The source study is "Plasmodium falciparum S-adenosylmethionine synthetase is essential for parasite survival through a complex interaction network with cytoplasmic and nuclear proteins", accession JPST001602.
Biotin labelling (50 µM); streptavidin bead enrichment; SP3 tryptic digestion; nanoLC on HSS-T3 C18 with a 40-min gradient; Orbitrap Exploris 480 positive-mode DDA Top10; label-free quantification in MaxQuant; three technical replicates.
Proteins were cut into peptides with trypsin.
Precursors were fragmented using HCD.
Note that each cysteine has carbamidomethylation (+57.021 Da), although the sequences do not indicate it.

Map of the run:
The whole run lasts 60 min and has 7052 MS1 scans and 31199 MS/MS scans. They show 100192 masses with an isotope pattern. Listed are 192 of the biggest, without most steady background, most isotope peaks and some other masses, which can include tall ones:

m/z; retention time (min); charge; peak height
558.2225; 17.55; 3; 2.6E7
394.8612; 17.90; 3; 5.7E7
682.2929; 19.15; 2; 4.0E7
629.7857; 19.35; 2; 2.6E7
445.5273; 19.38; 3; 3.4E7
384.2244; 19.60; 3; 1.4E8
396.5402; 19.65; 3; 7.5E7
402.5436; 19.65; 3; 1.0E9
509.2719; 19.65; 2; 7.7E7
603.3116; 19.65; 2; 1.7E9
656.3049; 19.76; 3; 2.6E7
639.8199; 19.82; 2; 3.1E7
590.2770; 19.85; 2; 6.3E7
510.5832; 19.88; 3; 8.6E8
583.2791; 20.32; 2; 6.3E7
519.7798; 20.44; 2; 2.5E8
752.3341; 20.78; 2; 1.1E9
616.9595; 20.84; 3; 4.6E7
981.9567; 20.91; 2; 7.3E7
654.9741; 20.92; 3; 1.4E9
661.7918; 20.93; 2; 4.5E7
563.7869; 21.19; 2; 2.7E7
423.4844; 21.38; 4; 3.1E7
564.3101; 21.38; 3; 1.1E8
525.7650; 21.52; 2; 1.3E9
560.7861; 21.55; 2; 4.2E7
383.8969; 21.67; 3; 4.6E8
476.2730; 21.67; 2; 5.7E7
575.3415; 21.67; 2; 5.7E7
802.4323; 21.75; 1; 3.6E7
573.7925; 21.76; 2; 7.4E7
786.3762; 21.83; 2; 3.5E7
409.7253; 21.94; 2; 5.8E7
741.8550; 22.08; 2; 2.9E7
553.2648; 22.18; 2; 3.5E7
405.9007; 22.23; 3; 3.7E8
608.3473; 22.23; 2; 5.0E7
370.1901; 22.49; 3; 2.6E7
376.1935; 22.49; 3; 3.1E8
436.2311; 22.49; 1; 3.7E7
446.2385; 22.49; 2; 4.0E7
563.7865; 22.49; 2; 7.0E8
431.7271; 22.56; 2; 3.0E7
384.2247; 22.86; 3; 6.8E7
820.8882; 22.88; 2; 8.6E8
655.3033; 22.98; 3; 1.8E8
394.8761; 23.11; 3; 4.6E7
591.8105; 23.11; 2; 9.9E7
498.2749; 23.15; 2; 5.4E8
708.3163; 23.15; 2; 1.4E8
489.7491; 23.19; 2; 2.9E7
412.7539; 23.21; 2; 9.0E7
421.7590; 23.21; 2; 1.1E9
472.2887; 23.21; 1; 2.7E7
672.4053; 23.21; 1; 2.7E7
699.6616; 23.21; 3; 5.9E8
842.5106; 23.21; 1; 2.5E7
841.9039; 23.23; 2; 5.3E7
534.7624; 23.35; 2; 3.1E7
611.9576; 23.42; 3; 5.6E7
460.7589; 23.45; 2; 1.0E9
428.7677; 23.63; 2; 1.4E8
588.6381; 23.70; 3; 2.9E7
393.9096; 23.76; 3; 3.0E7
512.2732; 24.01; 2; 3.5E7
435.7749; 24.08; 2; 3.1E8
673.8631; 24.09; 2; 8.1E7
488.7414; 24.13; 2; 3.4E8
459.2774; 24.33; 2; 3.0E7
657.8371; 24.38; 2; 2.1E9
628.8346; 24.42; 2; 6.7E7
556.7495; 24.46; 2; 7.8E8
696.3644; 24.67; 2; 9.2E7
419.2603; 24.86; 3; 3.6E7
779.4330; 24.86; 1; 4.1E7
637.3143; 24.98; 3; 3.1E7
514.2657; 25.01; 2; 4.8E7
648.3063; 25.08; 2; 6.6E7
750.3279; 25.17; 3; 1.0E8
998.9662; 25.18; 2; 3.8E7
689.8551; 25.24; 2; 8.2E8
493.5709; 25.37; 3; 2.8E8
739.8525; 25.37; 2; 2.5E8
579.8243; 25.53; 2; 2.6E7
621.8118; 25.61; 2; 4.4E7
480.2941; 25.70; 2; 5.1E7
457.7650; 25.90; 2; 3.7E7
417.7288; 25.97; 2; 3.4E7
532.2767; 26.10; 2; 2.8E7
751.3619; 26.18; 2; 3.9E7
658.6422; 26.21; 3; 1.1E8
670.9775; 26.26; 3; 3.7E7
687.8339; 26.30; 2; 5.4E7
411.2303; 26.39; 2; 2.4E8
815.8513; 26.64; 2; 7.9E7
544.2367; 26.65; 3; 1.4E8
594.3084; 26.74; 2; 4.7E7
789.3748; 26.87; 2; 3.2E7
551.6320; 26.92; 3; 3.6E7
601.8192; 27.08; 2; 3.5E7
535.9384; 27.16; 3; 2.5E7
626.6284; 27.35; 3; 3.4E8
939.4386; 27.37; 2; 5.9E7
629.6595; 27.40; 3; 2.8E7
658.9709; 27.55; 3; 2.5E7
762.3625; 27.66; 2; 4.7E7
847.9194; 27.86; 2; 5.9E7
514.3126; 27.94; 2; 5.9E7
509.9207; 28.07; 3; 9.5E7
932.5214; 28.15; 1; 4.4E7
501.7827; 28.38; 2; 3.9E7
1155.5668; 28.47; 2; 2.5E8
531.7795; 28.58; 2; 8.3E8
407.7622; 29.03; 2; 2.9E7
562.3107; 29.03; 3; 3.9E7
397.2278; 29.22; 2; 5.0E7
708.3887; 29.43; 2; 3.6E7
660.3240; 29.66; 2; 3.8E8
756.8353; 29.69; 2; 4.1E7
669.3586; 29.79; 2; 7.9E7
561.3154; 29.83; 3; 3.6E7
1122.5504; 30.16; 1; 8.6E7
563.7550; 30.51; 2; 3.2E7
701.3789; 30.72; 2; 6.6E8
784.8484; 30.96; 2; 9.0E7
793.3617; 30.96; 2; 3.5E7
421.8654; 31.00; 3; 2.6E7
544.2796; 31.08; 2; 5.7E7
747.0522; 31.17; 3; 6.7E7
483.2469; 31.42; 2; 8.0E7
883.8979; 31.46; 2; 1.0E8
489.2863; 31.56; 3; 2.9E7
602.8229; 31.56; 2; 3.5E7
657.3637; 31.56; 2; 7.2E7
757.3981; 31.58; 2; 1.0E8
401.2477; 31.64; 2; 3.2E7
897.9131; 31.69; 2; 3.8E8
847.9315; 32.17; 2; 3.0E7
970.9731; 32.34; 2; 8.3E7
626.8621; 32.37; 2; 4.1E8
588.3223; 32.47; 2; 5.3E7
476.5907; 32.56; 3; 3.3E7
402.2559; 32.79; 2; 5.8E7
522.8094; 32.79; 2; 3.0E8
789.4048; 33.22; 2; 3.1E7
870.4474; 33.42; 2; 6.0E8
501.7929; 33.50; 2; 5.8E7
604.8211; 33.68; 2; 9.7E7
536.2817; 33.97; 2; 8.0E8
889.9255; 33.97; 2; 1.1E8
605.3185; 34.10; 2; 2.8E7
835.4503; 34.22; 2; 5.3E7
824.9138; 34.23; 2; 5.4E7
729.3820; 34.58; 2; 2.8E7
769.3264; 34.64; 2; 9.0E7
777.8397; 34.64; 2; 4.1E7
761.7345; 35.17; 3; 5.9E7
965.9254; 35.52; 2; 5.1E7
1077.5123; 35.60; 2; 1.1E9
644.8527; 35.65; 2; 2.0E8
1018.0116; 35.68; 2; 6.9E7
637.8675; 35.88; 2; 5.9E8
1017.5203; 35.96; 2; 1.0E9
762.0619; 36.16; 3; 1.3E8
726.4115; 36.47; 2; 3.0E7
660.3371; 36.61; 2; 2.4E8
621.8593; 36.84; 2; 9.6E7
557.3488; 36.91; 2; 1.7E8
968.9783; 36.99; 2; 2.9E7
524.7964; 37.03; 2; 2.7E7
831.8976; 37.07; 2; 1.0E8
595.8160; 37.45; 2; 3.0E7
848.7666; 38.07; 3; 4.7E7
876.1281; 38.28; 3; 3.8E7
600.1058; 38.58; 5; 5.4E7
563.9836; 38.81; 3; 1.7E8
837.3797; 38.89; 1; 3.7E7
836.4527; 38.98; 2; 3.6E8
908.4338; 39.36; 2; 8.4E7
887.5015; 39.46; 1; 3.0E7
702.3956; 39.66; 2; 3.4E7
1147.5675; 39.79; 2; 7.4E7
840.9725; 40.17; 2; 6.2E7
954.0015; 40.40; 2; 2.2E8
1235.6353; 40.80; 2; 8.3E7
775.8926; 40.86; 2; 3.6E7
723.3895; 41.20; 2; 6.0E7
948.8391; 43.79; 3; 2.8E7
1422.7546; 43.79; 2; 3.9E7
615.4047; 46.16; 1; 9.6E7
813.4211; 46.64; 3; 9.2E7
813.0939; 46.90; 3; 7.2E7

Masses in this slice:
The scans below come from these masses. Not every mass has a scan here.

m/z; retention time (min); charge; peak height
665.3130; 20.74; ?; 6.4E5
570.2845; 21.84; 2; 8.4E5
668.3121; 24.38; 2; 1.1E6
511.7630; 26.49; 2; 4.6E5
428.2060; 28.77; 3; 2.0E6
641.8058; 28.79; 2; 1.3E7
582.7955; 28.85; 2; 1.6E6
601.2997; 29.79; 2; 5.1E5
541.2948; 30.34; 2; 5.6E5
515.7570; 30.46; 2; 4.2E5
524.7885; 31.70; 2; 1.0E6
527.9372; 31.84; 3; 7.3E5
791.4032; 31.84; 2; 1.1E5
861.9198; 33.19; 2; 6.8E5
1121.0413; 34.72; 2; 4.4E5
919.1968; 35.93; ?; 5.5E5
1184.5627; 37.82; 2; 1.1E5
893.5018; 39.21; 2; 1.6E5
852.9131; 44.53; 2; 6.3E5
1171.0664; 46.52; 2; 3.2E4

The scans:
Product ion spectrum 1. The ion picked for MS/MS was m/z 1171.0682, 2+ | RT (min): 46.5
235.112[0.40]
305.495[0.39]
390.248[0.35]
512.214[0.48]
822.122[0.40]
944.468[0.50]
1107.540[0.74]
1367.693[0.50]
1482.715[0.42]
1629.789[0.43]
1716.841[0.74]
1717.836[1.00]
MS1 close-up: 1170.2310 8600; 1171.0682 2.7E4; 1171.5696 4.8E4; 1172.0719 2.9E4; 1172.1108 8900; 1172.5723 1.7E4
Ion assignments:
- 944.468: y8
- 1107.540: y9 +Y
- 1367.693: y11 +FI
- 1482.715: y12 +D
- 1629.789: y13 +F
- 1716.841: y14 +S
- 235.112: b2 +SF
- 512.214: b4 +NY
- 1717.836: y14 iso1
Proposed sequence: SFNYISFDFIYGDLLQNER - very likely

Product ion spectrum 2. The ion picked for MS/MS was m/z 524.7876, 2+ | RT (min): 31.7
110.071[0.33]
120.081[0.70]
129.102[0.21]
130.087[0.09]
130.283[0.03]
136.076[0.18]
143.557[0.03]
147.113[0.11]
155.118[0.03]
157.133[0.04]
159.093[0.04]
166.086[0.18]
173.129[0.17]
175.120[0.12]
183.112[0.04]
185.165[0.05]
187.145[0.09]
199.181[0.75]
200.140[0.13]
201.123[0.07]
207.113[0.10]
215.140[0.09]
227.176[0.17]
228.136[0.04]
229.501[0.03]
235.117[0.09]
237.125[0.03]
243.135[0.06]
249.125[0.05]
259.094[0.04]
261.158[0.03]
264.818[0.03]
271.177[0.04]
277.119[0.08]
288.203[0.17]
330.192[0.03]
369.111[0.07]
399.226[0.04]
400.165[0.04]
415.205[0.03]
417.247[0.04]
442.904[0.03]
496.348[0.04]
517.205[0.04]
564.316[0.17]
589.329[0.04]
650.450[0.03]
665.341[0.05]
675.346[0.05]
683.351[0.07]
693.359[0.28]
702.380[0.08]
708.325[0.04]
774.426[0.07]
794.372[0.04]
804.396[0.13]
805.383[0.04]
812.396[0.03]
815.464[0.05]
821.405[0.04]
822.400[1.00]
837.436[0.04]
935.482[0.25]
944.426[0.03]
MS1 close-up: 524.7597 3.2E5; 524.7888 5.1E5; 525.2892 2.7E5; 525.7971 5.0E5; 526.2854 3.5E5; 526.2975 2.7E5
Ion assignments:
- 175.120: y1 +R
- 288.203: y2 +I
- 417.247: y3 +E
- 564.316: y4 +F
- 693.359: y5 +E
- 822.400: y6 +E
- 935.482: y7 +L
- 227.176: b2 +LL
- 271.177: y2-NH3
- 675.346: y5-H2O
- 804.396: y6-H2O
- 805.383: y6-NH3
- 199.181: a2
- 215.140: internal-LE-CO
- 243.135: internal-LE
- 249.125: internal-EF-CO
- 259.094: internal-EE
- 277.119: internal-EF
- 120.081: immonium F
Proposed sequence: LLEEFEIR - near certain

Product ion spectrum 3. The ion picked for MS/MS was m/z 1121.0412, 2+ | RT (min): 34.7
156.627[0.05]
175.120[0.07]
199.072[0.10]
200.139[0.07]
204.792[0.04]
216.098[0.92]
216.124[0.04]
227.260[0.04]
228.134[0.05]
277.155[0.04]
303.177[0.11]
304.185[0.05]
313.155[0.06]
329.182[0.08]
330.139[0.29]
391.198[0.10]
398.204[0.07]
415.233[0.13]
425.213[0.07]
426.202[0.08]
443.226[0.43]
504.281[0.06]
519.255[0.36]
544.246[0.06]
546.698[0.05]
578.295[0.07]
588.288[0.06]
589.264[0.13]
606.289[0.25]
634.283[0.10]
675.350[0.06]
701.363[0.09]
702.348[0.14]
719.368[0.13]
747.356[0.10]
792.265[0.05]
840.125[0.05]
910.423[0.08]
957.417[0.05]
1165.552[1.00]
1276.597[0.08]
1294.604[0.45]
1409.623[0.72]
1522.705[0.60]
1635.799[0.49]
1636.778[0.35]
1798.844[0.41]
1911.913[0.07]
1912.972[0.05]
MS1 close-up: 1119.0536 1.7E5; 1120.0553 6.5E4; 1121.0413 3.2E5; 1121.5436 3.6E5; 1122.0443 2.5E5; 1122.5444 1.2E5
Ion assignments:
- 175.120: y1 +R
- 303.177: y2 +Q
- 519.255: y4 +SE
- 634.283: y5 +D
- 747.356: y6 +L
- 910.423: y7 +Y
- 1165.552: y10 +PSA
- 1294.604: y11 +E
- 1409.623: y12 +D
- 1522.705: y13 +I
- 1635.799: y14 +L
- 1798.844: y15 +Y
- 1911.913: y16 +I
- 216.098: b2 +NT
- 330.139: b3 +N
- 443.226: b4 +I
- 606.289: b5 +Y
- 719.368: b6 +L
- 1276.597: y11-H2O
- 199.072: b2-NH3
- 425.213: b4-H2O
- 426.202: b4-NH3
- 588.288: b5-H2O
- 589.264: b5-NH3
- 701.363: b6-H2O
- 702.348: b6-NH3
- 415.233: a4
- 578.295: a5
- 200.139: internal-NI-CO
- 228.134: internal-NI
- 277.155: internal-IY
- 329.182: internal-TNI
- 391.198: internal-NIY
- 504.281: internal-NIYL
Proposed sequence: NTNIYLIDEPSAYLDSEQR - near certain

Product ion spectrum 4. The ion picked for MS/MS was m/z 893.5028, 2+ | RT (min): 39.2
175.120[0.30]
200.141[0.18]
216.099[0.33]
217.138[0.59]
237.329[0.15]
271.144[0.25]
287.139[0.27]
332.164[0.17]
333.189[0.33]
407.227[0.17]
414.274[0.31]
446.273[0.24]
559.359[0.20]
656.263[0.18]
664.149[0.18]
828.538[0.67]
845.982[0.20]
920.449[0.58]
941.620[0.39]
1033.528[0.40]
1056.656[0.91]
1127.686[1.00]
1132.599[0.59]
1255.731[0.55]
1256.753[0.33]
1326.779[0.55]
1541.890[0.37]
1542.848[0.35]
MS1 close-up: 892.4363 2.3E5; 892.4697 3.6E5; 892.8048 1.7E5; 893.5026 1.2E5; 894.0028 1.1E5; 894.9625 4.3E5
Ion assignments:
- 175.120: y1 +R
- 333.189: y3 +SA
- 446.273: y4 +I
- 559.359: y5 +I
- 828.538: y8 +GVL
- 941.620: y9 +I
- 1056.656: y10 +D
- 1127.686: y11 +A
- 1255.731: y12 +Q
- 1326.779: y13 +A
- 1541.890: y16 +SGA
- 332.164: b3 +MIS
- 217.138: a2
- 216.099: internal-SGA
- 271.144: internal-AAQ
- 287.139: internal-SGAA
Proposed sequence: MISGAAQADIGVLIISAR - near certain

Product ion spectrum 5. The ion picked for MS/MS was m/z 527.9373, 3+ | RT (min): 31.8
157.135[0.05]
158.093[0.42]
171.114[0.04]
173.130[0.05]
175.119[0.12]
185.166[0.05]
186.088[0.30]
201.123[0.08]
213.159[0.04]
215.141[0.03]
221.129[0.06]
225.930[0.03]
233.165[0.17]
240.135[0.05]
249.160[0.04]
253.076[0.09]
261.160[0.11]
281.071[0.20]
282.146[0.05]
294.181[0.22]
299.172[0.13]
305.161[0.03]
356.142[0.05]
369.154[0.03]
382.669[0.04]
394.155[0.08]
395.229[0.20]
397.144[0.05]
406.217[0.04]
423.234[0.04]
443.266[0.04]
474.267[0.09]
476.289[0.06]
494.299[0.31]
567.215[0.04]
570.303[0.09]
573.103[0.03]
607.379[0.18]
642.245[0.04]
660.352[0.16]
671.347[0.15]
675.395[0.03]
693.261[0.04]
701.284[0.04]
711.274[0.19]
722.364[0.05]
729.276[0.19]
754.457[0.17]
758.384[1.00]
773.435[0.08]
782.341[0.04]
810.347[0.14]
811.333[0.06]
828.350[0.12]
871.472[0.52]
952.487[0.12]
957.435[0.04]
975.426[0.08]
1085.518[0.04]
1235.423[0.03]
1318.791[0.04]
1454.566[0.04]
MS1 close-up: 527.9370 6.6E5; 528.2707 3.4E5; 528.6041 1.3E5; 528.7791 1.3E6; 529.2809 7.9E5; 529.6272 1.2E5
Ion assignments:
- 294.181: y2 +FK
- 395.229: y3 +T
- 494.299: y4 +V
- 607.379: y5 +I
- 754.457: y6 +F
- 397.144: b4
- 642.245: b7 +STG
- 729.276: b8 +S
- 828.350: b9 +V
- 975.426: b10 +F
- 476.289: y4-H2O
- 567.215: b6-H2O
- 711.274: b8-H2O
- 356.142: b8-H2O^2+
- 810.347: b9-H2O
- 369.154: a4
- 701.284: a8
Proposed sequence: GSDHSTGSVFIVTFK - near certain
Another precursor seems to contribute: NAISTFFTR/2 at m/z 528.78, with y1 175.119, b2 186.088, b3 299.172, y3 423.234, y4 570.303, y5 671.347, y6 758.384, y7 871.472

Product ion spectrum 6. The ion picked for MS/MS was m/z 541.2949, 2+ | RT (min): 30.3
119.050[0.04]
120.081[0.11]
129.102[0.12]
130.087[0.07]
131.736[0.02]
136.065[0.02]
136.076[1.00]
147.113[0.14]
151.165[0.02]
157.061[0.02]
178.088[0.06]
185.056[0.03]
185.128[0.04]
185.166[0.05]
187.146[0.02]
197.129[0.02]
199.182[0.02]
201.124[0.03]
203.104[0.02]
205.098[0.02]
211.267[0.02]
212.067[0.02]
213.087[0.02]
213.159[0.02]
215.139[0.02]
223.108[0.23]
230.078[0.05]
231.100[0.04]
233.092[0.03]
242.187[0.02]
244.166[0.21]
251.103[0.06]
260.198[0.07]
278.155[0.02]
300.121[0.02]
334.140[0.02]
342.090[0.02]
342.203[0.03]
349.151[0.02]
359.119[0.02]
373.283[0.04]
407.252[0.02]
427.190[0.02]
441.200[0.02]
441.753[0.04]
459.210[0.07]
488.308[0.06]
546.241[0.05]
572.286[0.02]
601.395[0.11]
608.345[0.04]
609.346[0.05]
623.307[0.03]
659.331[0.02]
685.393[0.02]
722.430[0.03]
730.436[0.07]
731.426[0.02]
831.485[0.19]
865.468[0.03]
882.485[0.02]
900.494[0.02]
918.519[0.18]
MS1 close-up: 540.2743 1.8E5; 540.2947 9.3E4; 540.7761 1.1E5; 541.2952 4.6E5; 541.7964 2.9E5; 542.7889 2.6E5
Ion assignments:
- 147.113: y1 +K
- 260.198: y2 +L
- 373.283: y3 +I
- 488.308: y4 +D
- 601.395: y5 +L
- 730.436: y6 +E
- 831.485: y7 +T
- 918.519: y8 +S
- 251.103: b2 +YS
- 129.102: y1-H2O
- 130.087: y1-NH3
- 242.187: y2-H2O
- 233.092: b2-H2O
- 334.140: b3-H2O
- 223.108: a2
- 203.104: internal-TE-CO
- 213.087: internal-TE-H2O
- 231.100: internal-TE
- 342.203: internal-LDI
- 459.210: internal-TELD
- 136.076: immonium Y
Proposed sequence: YSTELDILK - near certain

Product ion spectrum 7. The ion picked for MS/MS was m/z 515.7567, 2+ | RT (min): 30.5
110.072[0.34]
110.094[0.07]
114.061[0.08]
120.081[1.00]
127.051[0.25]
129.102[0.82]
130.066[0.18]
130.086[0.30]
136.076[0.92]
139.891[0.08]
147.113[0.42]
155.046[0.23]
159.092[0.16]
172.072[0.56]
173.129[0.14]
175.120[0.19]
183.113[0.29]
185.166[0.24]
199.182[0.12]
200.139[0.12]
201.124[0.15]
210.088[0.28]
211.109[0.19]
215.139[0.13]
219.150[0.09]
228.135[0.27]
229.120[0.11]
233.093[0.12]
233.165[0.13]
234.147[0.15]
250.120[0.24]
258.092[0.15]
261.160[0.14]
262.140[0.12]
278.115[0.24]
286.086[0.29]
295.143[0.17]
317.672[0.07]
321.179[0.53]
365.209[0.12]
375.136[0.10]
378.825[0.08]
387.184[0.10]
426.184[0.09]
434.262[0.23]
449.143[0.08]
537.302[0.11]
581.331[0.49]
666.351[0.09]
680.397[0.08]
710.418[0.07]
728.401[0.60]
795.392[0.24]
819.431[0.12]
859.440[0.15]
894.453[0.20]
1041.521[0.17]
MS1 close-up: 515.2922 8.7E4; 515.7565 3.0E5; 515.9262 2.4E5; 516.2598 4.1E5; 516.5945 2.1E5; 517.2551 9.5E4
Ion assignments:
- 147.113: y1 +K
- 234.147: y2 +S
- 321.179: y3 +S
- 434.262: y4 +I
- 581.331: y5 +F
- 728.401: y6 +F
- 859.440: y7 +M
- 172.072: b2 +GN
- 129.102: y1-H2O
- 130.086: y1-NH3
- 155.046: b2-NH3
- 286.086: b3-NH3
- 426.184: internal-MFF
- 120.081: immonium F
Proposed sequence: GNMFFISSK - near certain
Another precursor seems to contribute: LNYNFVEEFKDK/3 at m/z 515.93, with b2 228.135, y2 262.140, y4 537.302, y5 666.351, y6 795.392, y7 894.453, y8 1041.521

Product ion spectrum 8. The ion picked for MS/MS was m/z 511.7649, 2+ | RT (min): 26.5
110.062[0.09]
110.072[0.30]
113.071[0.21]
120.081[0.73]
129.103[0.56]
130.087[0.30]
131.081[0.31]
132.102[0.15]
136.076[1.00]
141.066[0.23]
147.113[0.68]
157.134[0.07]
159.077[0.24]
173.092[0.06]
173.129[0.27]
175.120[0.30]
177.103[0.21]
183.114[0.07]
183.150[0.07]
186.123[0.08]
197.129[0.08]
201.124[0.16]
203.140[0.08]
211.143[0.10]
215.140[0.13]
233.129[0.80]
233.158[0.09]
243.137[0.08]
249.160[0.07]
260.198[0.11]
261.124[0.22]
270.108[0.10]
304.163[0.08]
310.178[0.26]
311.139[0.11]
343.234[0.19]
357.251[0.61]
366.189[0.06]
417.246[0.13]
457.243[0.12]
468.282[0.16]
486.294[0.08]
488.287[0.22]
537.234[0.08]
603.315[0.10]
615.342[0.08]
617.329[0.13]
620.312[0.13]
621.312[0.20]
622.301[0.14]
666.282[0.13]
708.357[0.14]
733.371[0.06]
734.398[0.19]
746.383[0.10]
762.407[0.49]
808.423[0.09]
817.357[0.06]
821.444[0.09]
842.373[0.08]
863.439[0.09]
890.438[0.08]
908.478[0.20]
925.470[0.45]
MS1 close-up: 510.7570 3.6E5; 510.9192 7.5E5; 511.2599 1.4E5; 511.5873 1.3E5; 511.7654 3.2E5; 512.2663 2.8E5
Ion assignments:
- 147.113: y1 +K
- 260.198: y2 +L
- 357.251: y3 +P
- 486.294: y4 +E
- 615.342: y5 +E
- 762.407: y6 +F
- 925.470: y7 +Y
- 261.124: b2 +PY
- 537.234: b4 +FE
- 666.282: b5 +E
- 129.103: y1-H2O
- 130.087: y1-NH3
- 468.282: y4-H2O
- 233.129: a2
- 183.150: internal-PL-CO
- 211.143: internal-PL
- 311.139: internal-YF
- 120.081: immonium F
- 136.076: immonium Y
Proposed sequence: PYFEEPLK - near certain

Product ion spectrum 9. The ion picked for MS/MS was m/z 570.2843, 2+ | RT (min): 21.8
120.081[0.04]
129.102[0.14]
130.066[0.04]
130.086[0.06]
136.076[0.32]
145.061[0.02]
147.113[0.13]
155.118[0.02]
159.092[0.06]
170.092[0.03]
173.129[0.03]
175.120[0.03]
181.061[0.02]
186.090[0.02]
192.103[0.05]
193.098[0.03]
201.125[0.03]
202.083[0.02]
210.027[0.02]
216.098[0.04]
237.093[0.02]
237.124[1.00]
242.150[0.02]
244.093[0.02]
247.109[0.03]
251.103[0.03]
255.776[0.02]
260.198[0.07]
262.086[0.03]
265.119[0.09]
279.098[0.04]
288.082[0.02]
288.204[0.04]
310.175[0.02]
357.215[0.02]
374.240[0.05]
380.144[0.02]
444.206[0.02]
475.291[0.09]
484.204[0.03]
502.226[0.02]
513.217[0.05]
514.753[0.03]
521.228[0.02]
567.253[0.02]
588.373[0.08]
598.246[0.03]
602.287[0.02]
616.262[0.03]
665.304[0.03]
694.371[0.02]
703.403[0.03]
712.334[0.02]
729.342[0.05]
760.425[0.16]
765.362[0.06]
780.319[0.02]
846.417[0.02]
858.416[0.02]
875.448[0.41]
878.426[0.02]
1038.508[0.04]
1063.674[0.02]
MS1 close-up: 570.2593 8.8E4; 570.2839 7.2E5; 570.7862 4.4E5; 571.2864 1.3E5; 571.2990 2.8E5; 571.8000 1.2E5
Ion assignments:
- 147.113: y1 +K
- 260.198: y2 +I
- 760.425: y7
- 875.448: y8 +D
- 1038.508: y9 +Y
- 265.119: b2 +TY
- 380.144: b3 +D
- 129.102: y1-H2O
- 130.086: y1-NH3
- 858.416: y8-NH3
- 247.109: b2-H2O
- 237.124: a2
- 251.103: internal-YD-CO
- 279.098: internal-YD
- 136.076: immonium Y
Proposed sequence: TYDTDNLGIK - likely

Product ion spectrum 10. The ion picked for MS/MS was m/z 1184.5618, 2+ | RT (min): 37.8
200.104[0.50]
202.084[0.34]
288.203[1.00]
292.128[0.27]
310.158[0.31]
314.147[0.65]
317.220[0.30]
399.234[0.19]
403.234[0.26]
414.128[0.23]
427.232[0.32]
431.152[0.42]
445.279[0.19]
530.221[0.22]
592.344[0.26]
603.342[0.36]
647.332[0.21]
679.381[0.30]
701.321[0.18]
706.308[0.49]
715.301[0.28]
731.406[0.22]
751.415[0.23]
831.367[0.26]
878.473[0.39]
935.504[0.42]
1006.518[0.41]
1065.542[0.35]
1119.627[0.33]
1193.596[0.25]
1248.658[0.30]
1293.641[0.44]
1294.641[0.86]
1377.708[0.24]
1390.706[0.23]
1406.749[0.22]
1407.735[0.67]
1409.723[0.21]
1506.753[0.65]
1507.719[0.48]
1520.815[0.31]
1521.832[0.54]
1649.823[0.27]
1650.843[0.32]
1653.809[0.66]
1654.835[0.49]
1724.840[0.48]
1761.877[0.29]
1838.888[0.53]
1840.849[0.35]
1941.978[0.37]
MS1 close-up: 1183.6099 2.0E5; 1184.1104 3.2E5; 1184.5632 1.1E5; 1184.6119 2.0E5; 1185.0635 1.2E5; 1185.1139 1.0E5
Ion assignments:
- 288.203: y2 +LR
- 403.234: y3 +D
- 603.342: y5 +TV
- 731.406: y6 +Q
- 878.473: y7 +F
- 1006.518: y8 +Q
- 1119.627: y9 +L
- 1248.658: y10 +E
- 1377.708: y11 +E
- 1506.753: y12 +E
- 1653.809: y13 +F
- 1724.840: y14 +A
- 1838.888: y15 +N
- 202.084: b2 +NS
- 431.152: b4 +ND
- 530.221: b5 +V
- 715.301: b7 +NA
- 414.128: b4-NH3
Proposed sequence: NSNDVNAFEEELQFQTVDLR - near certain
Another precursor seems to contribute: AQNLYQELLTQEGQASFQGLK/2 at m/z 1183.61, with b2 200.104, b3 314.147, y3 317.220, b4 427.232, y4 445.279, y5 592.344, y6 679.381, y12 1293.641

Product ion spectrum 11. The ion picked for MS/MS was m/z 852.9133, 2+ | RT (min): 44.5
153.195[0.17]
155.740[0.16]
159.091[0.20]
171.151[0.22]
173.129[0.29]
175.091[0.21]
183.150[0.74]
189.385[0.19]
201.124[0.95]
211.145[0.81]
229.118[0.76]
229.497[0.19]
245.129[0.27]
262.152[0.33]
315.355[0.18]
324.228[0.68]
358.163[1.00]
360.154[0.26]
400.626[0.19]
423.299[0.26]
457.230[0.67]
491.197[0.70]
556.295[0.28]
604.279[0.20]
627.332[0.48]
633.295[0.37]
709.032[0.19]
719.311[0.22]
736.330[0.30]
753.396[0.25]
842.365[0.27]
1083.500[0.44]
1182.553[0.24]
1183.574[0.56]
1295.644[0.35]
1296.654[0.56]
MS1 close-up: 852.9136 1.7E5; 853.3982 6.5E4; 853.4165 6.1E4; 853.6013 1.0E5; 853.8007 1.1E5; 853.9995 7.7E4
Ion assignments:
- 736.330: y6
- 229.118: b2 +DI
- 358.163: b3 +E
- 457.230: b4 +V
- 556.295: b5 +V
- 627.332: b6 +A
- 719.311: y6-NH3
- 201.124: a2
- 360.154: internal-DPF
- 491.197: internal-DPFM
- 604.279: internal-PFMDL
Proposed sequence: DIEVVAINDPFMDLN - very likely

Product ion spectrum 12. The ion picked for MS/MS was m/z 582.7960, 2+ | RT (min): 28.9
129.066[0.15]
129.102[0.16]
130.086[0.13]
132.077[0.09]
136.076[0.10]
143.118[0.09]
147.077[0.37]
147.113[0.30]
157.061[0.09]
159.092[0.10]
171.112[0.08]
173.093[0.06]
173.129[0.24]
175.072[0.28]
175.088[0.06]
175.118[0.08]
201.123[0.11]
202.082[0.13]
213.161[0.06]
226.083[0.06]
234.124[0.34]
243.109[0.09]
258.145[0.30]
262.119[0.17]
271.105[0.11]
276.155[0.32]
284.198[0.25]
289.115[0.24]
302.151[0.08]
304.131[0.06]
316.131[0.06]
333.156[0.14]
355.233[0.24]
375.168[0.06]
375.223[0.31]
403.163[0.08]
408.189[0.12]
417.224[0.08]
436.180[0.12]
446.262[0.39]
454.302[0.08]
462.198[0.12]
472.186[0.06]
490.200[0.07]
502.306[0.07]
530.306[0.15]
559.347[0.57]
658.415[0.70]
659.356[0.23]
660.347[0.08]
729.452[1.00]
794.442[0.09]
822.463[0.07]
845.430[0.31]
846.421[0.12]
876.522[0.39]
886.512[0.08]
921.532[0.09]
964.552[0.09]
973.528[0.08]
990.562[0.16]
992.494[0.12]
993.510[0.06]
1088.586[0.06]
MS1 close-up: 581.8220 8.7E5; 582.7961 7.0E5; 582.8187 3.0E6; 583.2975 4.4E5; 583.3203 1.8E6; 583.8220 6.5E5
Ion assignments:
- 175.118: y1 +R
- 417.224: y3 +QN
- 530.306: y4 +I
- 659.356: y5 +E
- 845.430: y6 +W
- 992.494: y7 +F
- 173.093: b2 +AT
- 302.151: b3-H2O
- 159.092: immonium W
Proposed sequence: ATFWEIQNR - very likely
Another precursor seems to contribute: SSNFAVLAVEK/2 at m/z 582.82, with y1 147.113, b2 175.072, y2 276.155, b3 289.115, y3 375.223, y4 446.262, y5 559.347, y6 658.415, y7 729.452, y8 876.522, y9 990.562

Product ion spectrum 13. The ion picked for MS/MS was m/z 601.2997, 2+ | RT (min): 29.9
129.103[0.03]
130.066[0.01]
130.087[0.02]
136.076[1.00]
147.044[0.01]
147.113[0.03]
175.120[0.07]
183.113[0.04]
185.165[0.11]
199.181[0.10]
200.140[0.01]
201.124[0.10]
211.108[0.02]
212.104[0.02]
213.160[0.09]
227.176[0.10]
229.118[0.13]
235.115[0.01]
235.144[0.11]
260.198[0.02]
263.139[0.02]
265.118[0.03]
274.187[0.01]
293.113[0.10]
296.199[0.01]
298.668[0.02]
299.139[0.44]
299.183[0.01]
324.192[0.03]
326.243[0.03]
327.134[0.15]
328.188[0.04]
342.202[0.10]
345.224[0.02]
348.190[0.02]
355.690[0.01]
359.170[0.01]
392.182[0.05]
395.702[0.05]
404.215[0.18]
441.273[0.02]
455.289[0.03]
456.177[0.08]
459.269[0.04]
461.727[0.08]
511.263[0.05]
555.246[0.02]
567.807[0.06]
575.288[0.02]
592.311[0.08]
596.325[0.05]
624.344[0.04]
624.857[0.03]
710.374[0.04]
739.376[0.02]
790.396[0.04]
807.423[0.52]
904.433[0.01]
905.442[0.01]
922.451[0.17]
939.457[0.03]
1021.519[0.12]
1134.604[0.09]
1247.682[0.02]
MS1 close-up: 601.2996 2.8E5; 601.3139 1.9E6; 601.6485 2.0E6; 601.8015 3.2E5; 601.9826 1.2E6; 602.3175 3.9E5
Ion assignments:
- 147.113: y1 +K
- 348.190: y3 +NS
- 592.311: y5 +PF
- 739.376: y6 +F
- 939.457: y8 +EA
- 263.139: b2 +YV
- 392.182: b3 +E
- 129.103: y1-H2O
- 130.087: y1-NH3
- 575.288: y5-NH3
- 235.144: a2
- 359.170: internal-PFN
- 136.076: immonium Y
Proposed sequence: YVEAFPFNSK - near certain
Another precursor seems to contribute: YYEVILVDPNHNAVR/3 at m/z 601.31, with y1 175.120, y2 274.187, b2 327.134, y3 345.224, b3 456.177, y4 459.269, b4 555.246, y5 596.325, y6 710.374, y7 807.423, y8 922.451, y9 1021.519, y10 1134.604, y11 1247.682

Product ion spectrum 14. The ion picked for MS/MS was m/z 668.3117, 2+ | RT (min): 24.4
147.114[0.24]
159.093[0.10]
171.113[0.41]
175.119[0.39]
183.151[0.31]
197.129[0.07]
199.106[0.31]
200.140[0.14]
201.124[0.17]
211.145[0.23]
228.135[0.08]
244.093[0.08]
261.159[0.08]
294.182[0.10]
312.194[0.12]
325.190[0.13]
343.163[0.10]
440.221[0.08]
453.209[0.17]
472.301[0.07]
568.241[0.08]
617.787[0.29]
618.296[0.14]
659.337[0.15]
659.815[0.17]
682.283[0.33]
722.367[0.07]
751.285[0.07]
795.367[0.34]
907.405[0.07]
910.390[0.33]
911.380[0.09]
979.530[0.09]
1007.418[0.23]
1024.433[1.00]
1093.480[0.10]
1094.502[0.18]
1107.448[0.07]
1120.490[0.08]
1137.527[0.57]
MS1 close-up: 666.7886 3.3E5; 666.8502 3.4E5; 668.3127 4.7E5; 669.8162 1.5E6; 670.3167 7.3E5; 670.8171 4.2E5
Ion assignments:
- 175.119: y1 +R
- 453.209: y3 +YD
- 568.241: y4 +D
- 682.283: y5 +N
- 795.367: y6 +L
- 910.390: y7 +D
- 1024.433: y8 +N
- 1137.527: y9 +L
- 617.787: y10^2+ +P
- 199.106: b2 +TP
- 312.194: b3 +L
- 1007.418: y8-NH3
- 1120.490: y9-NH3
- 294.182: b3-H2O
- 171.113: a2
- 183.151: internal-PL-CO
- 200.140: internal-LN-CO
- 211.145: internal-PL
- 228.135: internal-LN
- 325.190: internal-PLN
- 343.163: internal-LND
Proposed sequence: TPLNDLNDYDR - near certain

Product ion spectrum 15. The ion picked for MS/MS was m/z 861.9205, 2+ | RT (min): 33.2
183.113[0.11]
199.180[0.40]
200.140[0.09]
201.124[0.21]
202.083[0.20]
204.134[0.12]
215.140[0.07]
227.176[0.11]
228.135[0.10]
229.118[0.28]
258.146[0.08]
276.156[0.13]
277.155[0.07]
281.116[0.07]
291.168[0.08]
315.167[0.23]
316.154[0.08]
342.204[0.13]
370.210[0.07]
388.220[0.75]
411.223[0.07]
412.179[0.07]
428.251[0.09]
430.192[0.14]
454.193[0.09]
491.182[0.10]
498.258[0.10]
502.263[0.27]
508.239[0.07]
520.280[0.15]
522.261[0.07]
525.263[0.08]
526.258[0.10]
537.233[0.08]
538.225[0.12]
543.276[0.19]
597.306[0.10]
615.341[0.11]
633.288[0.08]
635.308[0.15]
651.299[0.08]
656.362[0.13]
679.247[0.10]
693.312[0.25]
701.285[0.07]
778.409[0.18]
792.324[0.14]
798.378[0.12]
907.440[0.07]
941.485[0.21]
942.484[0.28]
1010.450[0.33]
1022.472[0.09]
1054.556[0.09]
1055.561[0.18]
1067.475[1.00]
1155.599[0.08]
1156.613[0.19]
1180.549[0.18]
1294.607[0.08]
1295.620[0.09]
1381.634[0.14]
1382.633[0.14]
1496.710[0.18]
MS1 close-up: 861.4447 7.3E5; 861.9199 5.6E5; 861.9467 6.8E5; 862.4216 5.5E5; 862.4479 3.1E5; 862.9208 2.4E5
Ion assignments:
- 276.156: y2 +EK
- 520.280: y4 +MI
- 635.308: y5 +D
- 798.378: y6 +Y
- 1010.450: y8 +PD
- 1067.475: y9 +G
- 1180.549: y10 +I
- 1294.607: y11 +N
- 1381.634: y12 +S
- 229.118: b2 +ID
- 342.204: b3 +I
- 543.276: b5 +SN
- 656.362: b6 +I
- 258.146: y2-H2O
- 502.263: y4-H2O
- 411.223: b4-H2O
- 525.263: b5-H2O
- 526.258: b5-NH3
- 907.440: b9-H2O
- 201.124: a2
- 315.167: internal-ISN
- 428.251: internal-ISNI
- 430.192: internal-DISN
- 1295.620: y11 iso1
- 1382.633: y12 iso1
Proposed sequence: IDISNIGPDYDMIEK - near certain

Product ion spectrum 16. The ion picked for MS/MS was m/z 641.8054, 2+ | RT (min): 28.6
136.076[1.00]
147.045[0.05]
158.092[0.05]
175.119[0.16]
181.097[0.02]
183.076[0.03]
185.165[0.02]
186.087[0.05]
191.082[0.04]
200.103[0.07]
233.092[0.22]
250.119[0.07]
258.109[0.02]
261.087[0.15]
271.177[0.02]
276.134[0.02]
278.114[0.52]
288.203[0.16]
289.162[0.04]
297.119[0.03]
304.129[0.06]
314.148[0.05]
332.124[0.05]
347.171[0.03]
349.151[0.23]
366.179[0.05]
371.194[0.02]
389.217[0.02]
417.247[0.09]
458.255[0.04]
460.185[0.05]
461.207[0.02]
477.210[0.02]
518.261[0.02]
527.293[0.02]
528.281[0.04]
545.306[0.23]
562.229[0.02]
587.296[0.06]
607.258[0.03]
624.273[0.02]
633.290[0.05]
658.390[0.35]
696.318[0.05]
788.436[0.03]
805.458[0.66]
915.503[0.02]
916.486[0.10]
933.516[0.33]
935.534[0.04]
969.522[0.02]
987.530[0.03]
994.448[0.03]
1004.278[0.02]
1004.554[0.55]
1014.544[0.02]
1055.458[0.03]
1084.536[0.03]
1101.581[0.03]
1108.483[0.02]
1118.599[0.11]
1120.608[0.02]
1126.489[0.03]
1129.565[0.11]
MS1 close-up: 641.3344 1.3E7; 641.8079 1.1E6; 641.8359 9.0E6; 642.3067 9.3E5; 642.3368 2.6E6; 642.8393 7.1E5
Ion assignments:
- 175.119: y1 +R
- 289.162: y2 +N
- 696.318: y5 +MFE
- 1055.458: y8 +PFD
- 1126.489: y9 +A
- 587.296: b5
- 994.448: b8 +MFE
- 1108.483: b9 +N
- 158.092: y1-NH3
- 633.290: prec-NH3^2+
Proposed sequence: RAPFDMFENR - very likely
Another precursor seems to contribute: YNAQFIQEIR/2 at m/z 641.33, with b2 278.114, y2 288.203, b3 349.151, y3 417.247, b4 477.210, y4 545.306, b5 624.273, y5 658.390, y6 805.458, y7 933.516, y8 1004.554, y9 1118.599

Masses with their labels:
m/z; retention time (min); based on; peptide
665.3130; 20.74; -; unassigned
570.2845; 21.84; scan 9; TYDTDNLGIK (uncertain)
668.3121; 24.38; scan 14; TPLNDLNDYDR
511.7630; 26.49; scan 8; PYFEEPLK
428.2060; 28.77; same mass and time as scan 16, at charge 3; RAPFDMFENR
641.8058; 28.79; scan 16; RAPFDMFENR
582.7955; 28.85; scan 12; ATFWEIQNR
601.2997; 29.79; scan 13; YVEAFPFNSK
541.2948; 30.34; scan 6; YSTELDILK
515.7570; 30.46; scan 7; GNMFFISSK
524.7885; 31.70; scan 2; LLEEFEIR
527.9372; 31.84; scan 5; GSDHSTGSVFIVTFK
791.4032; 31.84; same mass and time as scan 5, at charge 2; GSDHSTGSVFIVTFK
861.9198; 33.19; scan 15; IDISNIGPDYDMIEK
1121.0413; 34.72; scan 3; NTNIYLIDEPSAYLDSEQR
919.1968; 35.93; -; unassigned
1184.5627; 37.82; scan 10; NSNDVNAFEEELQFQTVDLR
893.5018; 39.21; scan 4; MISGAAQADIGVLIISAR
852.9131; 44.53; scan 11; DIEVVAINDPFMDLN
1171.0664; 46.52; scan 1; SFNYISFDFIYGDLLQNER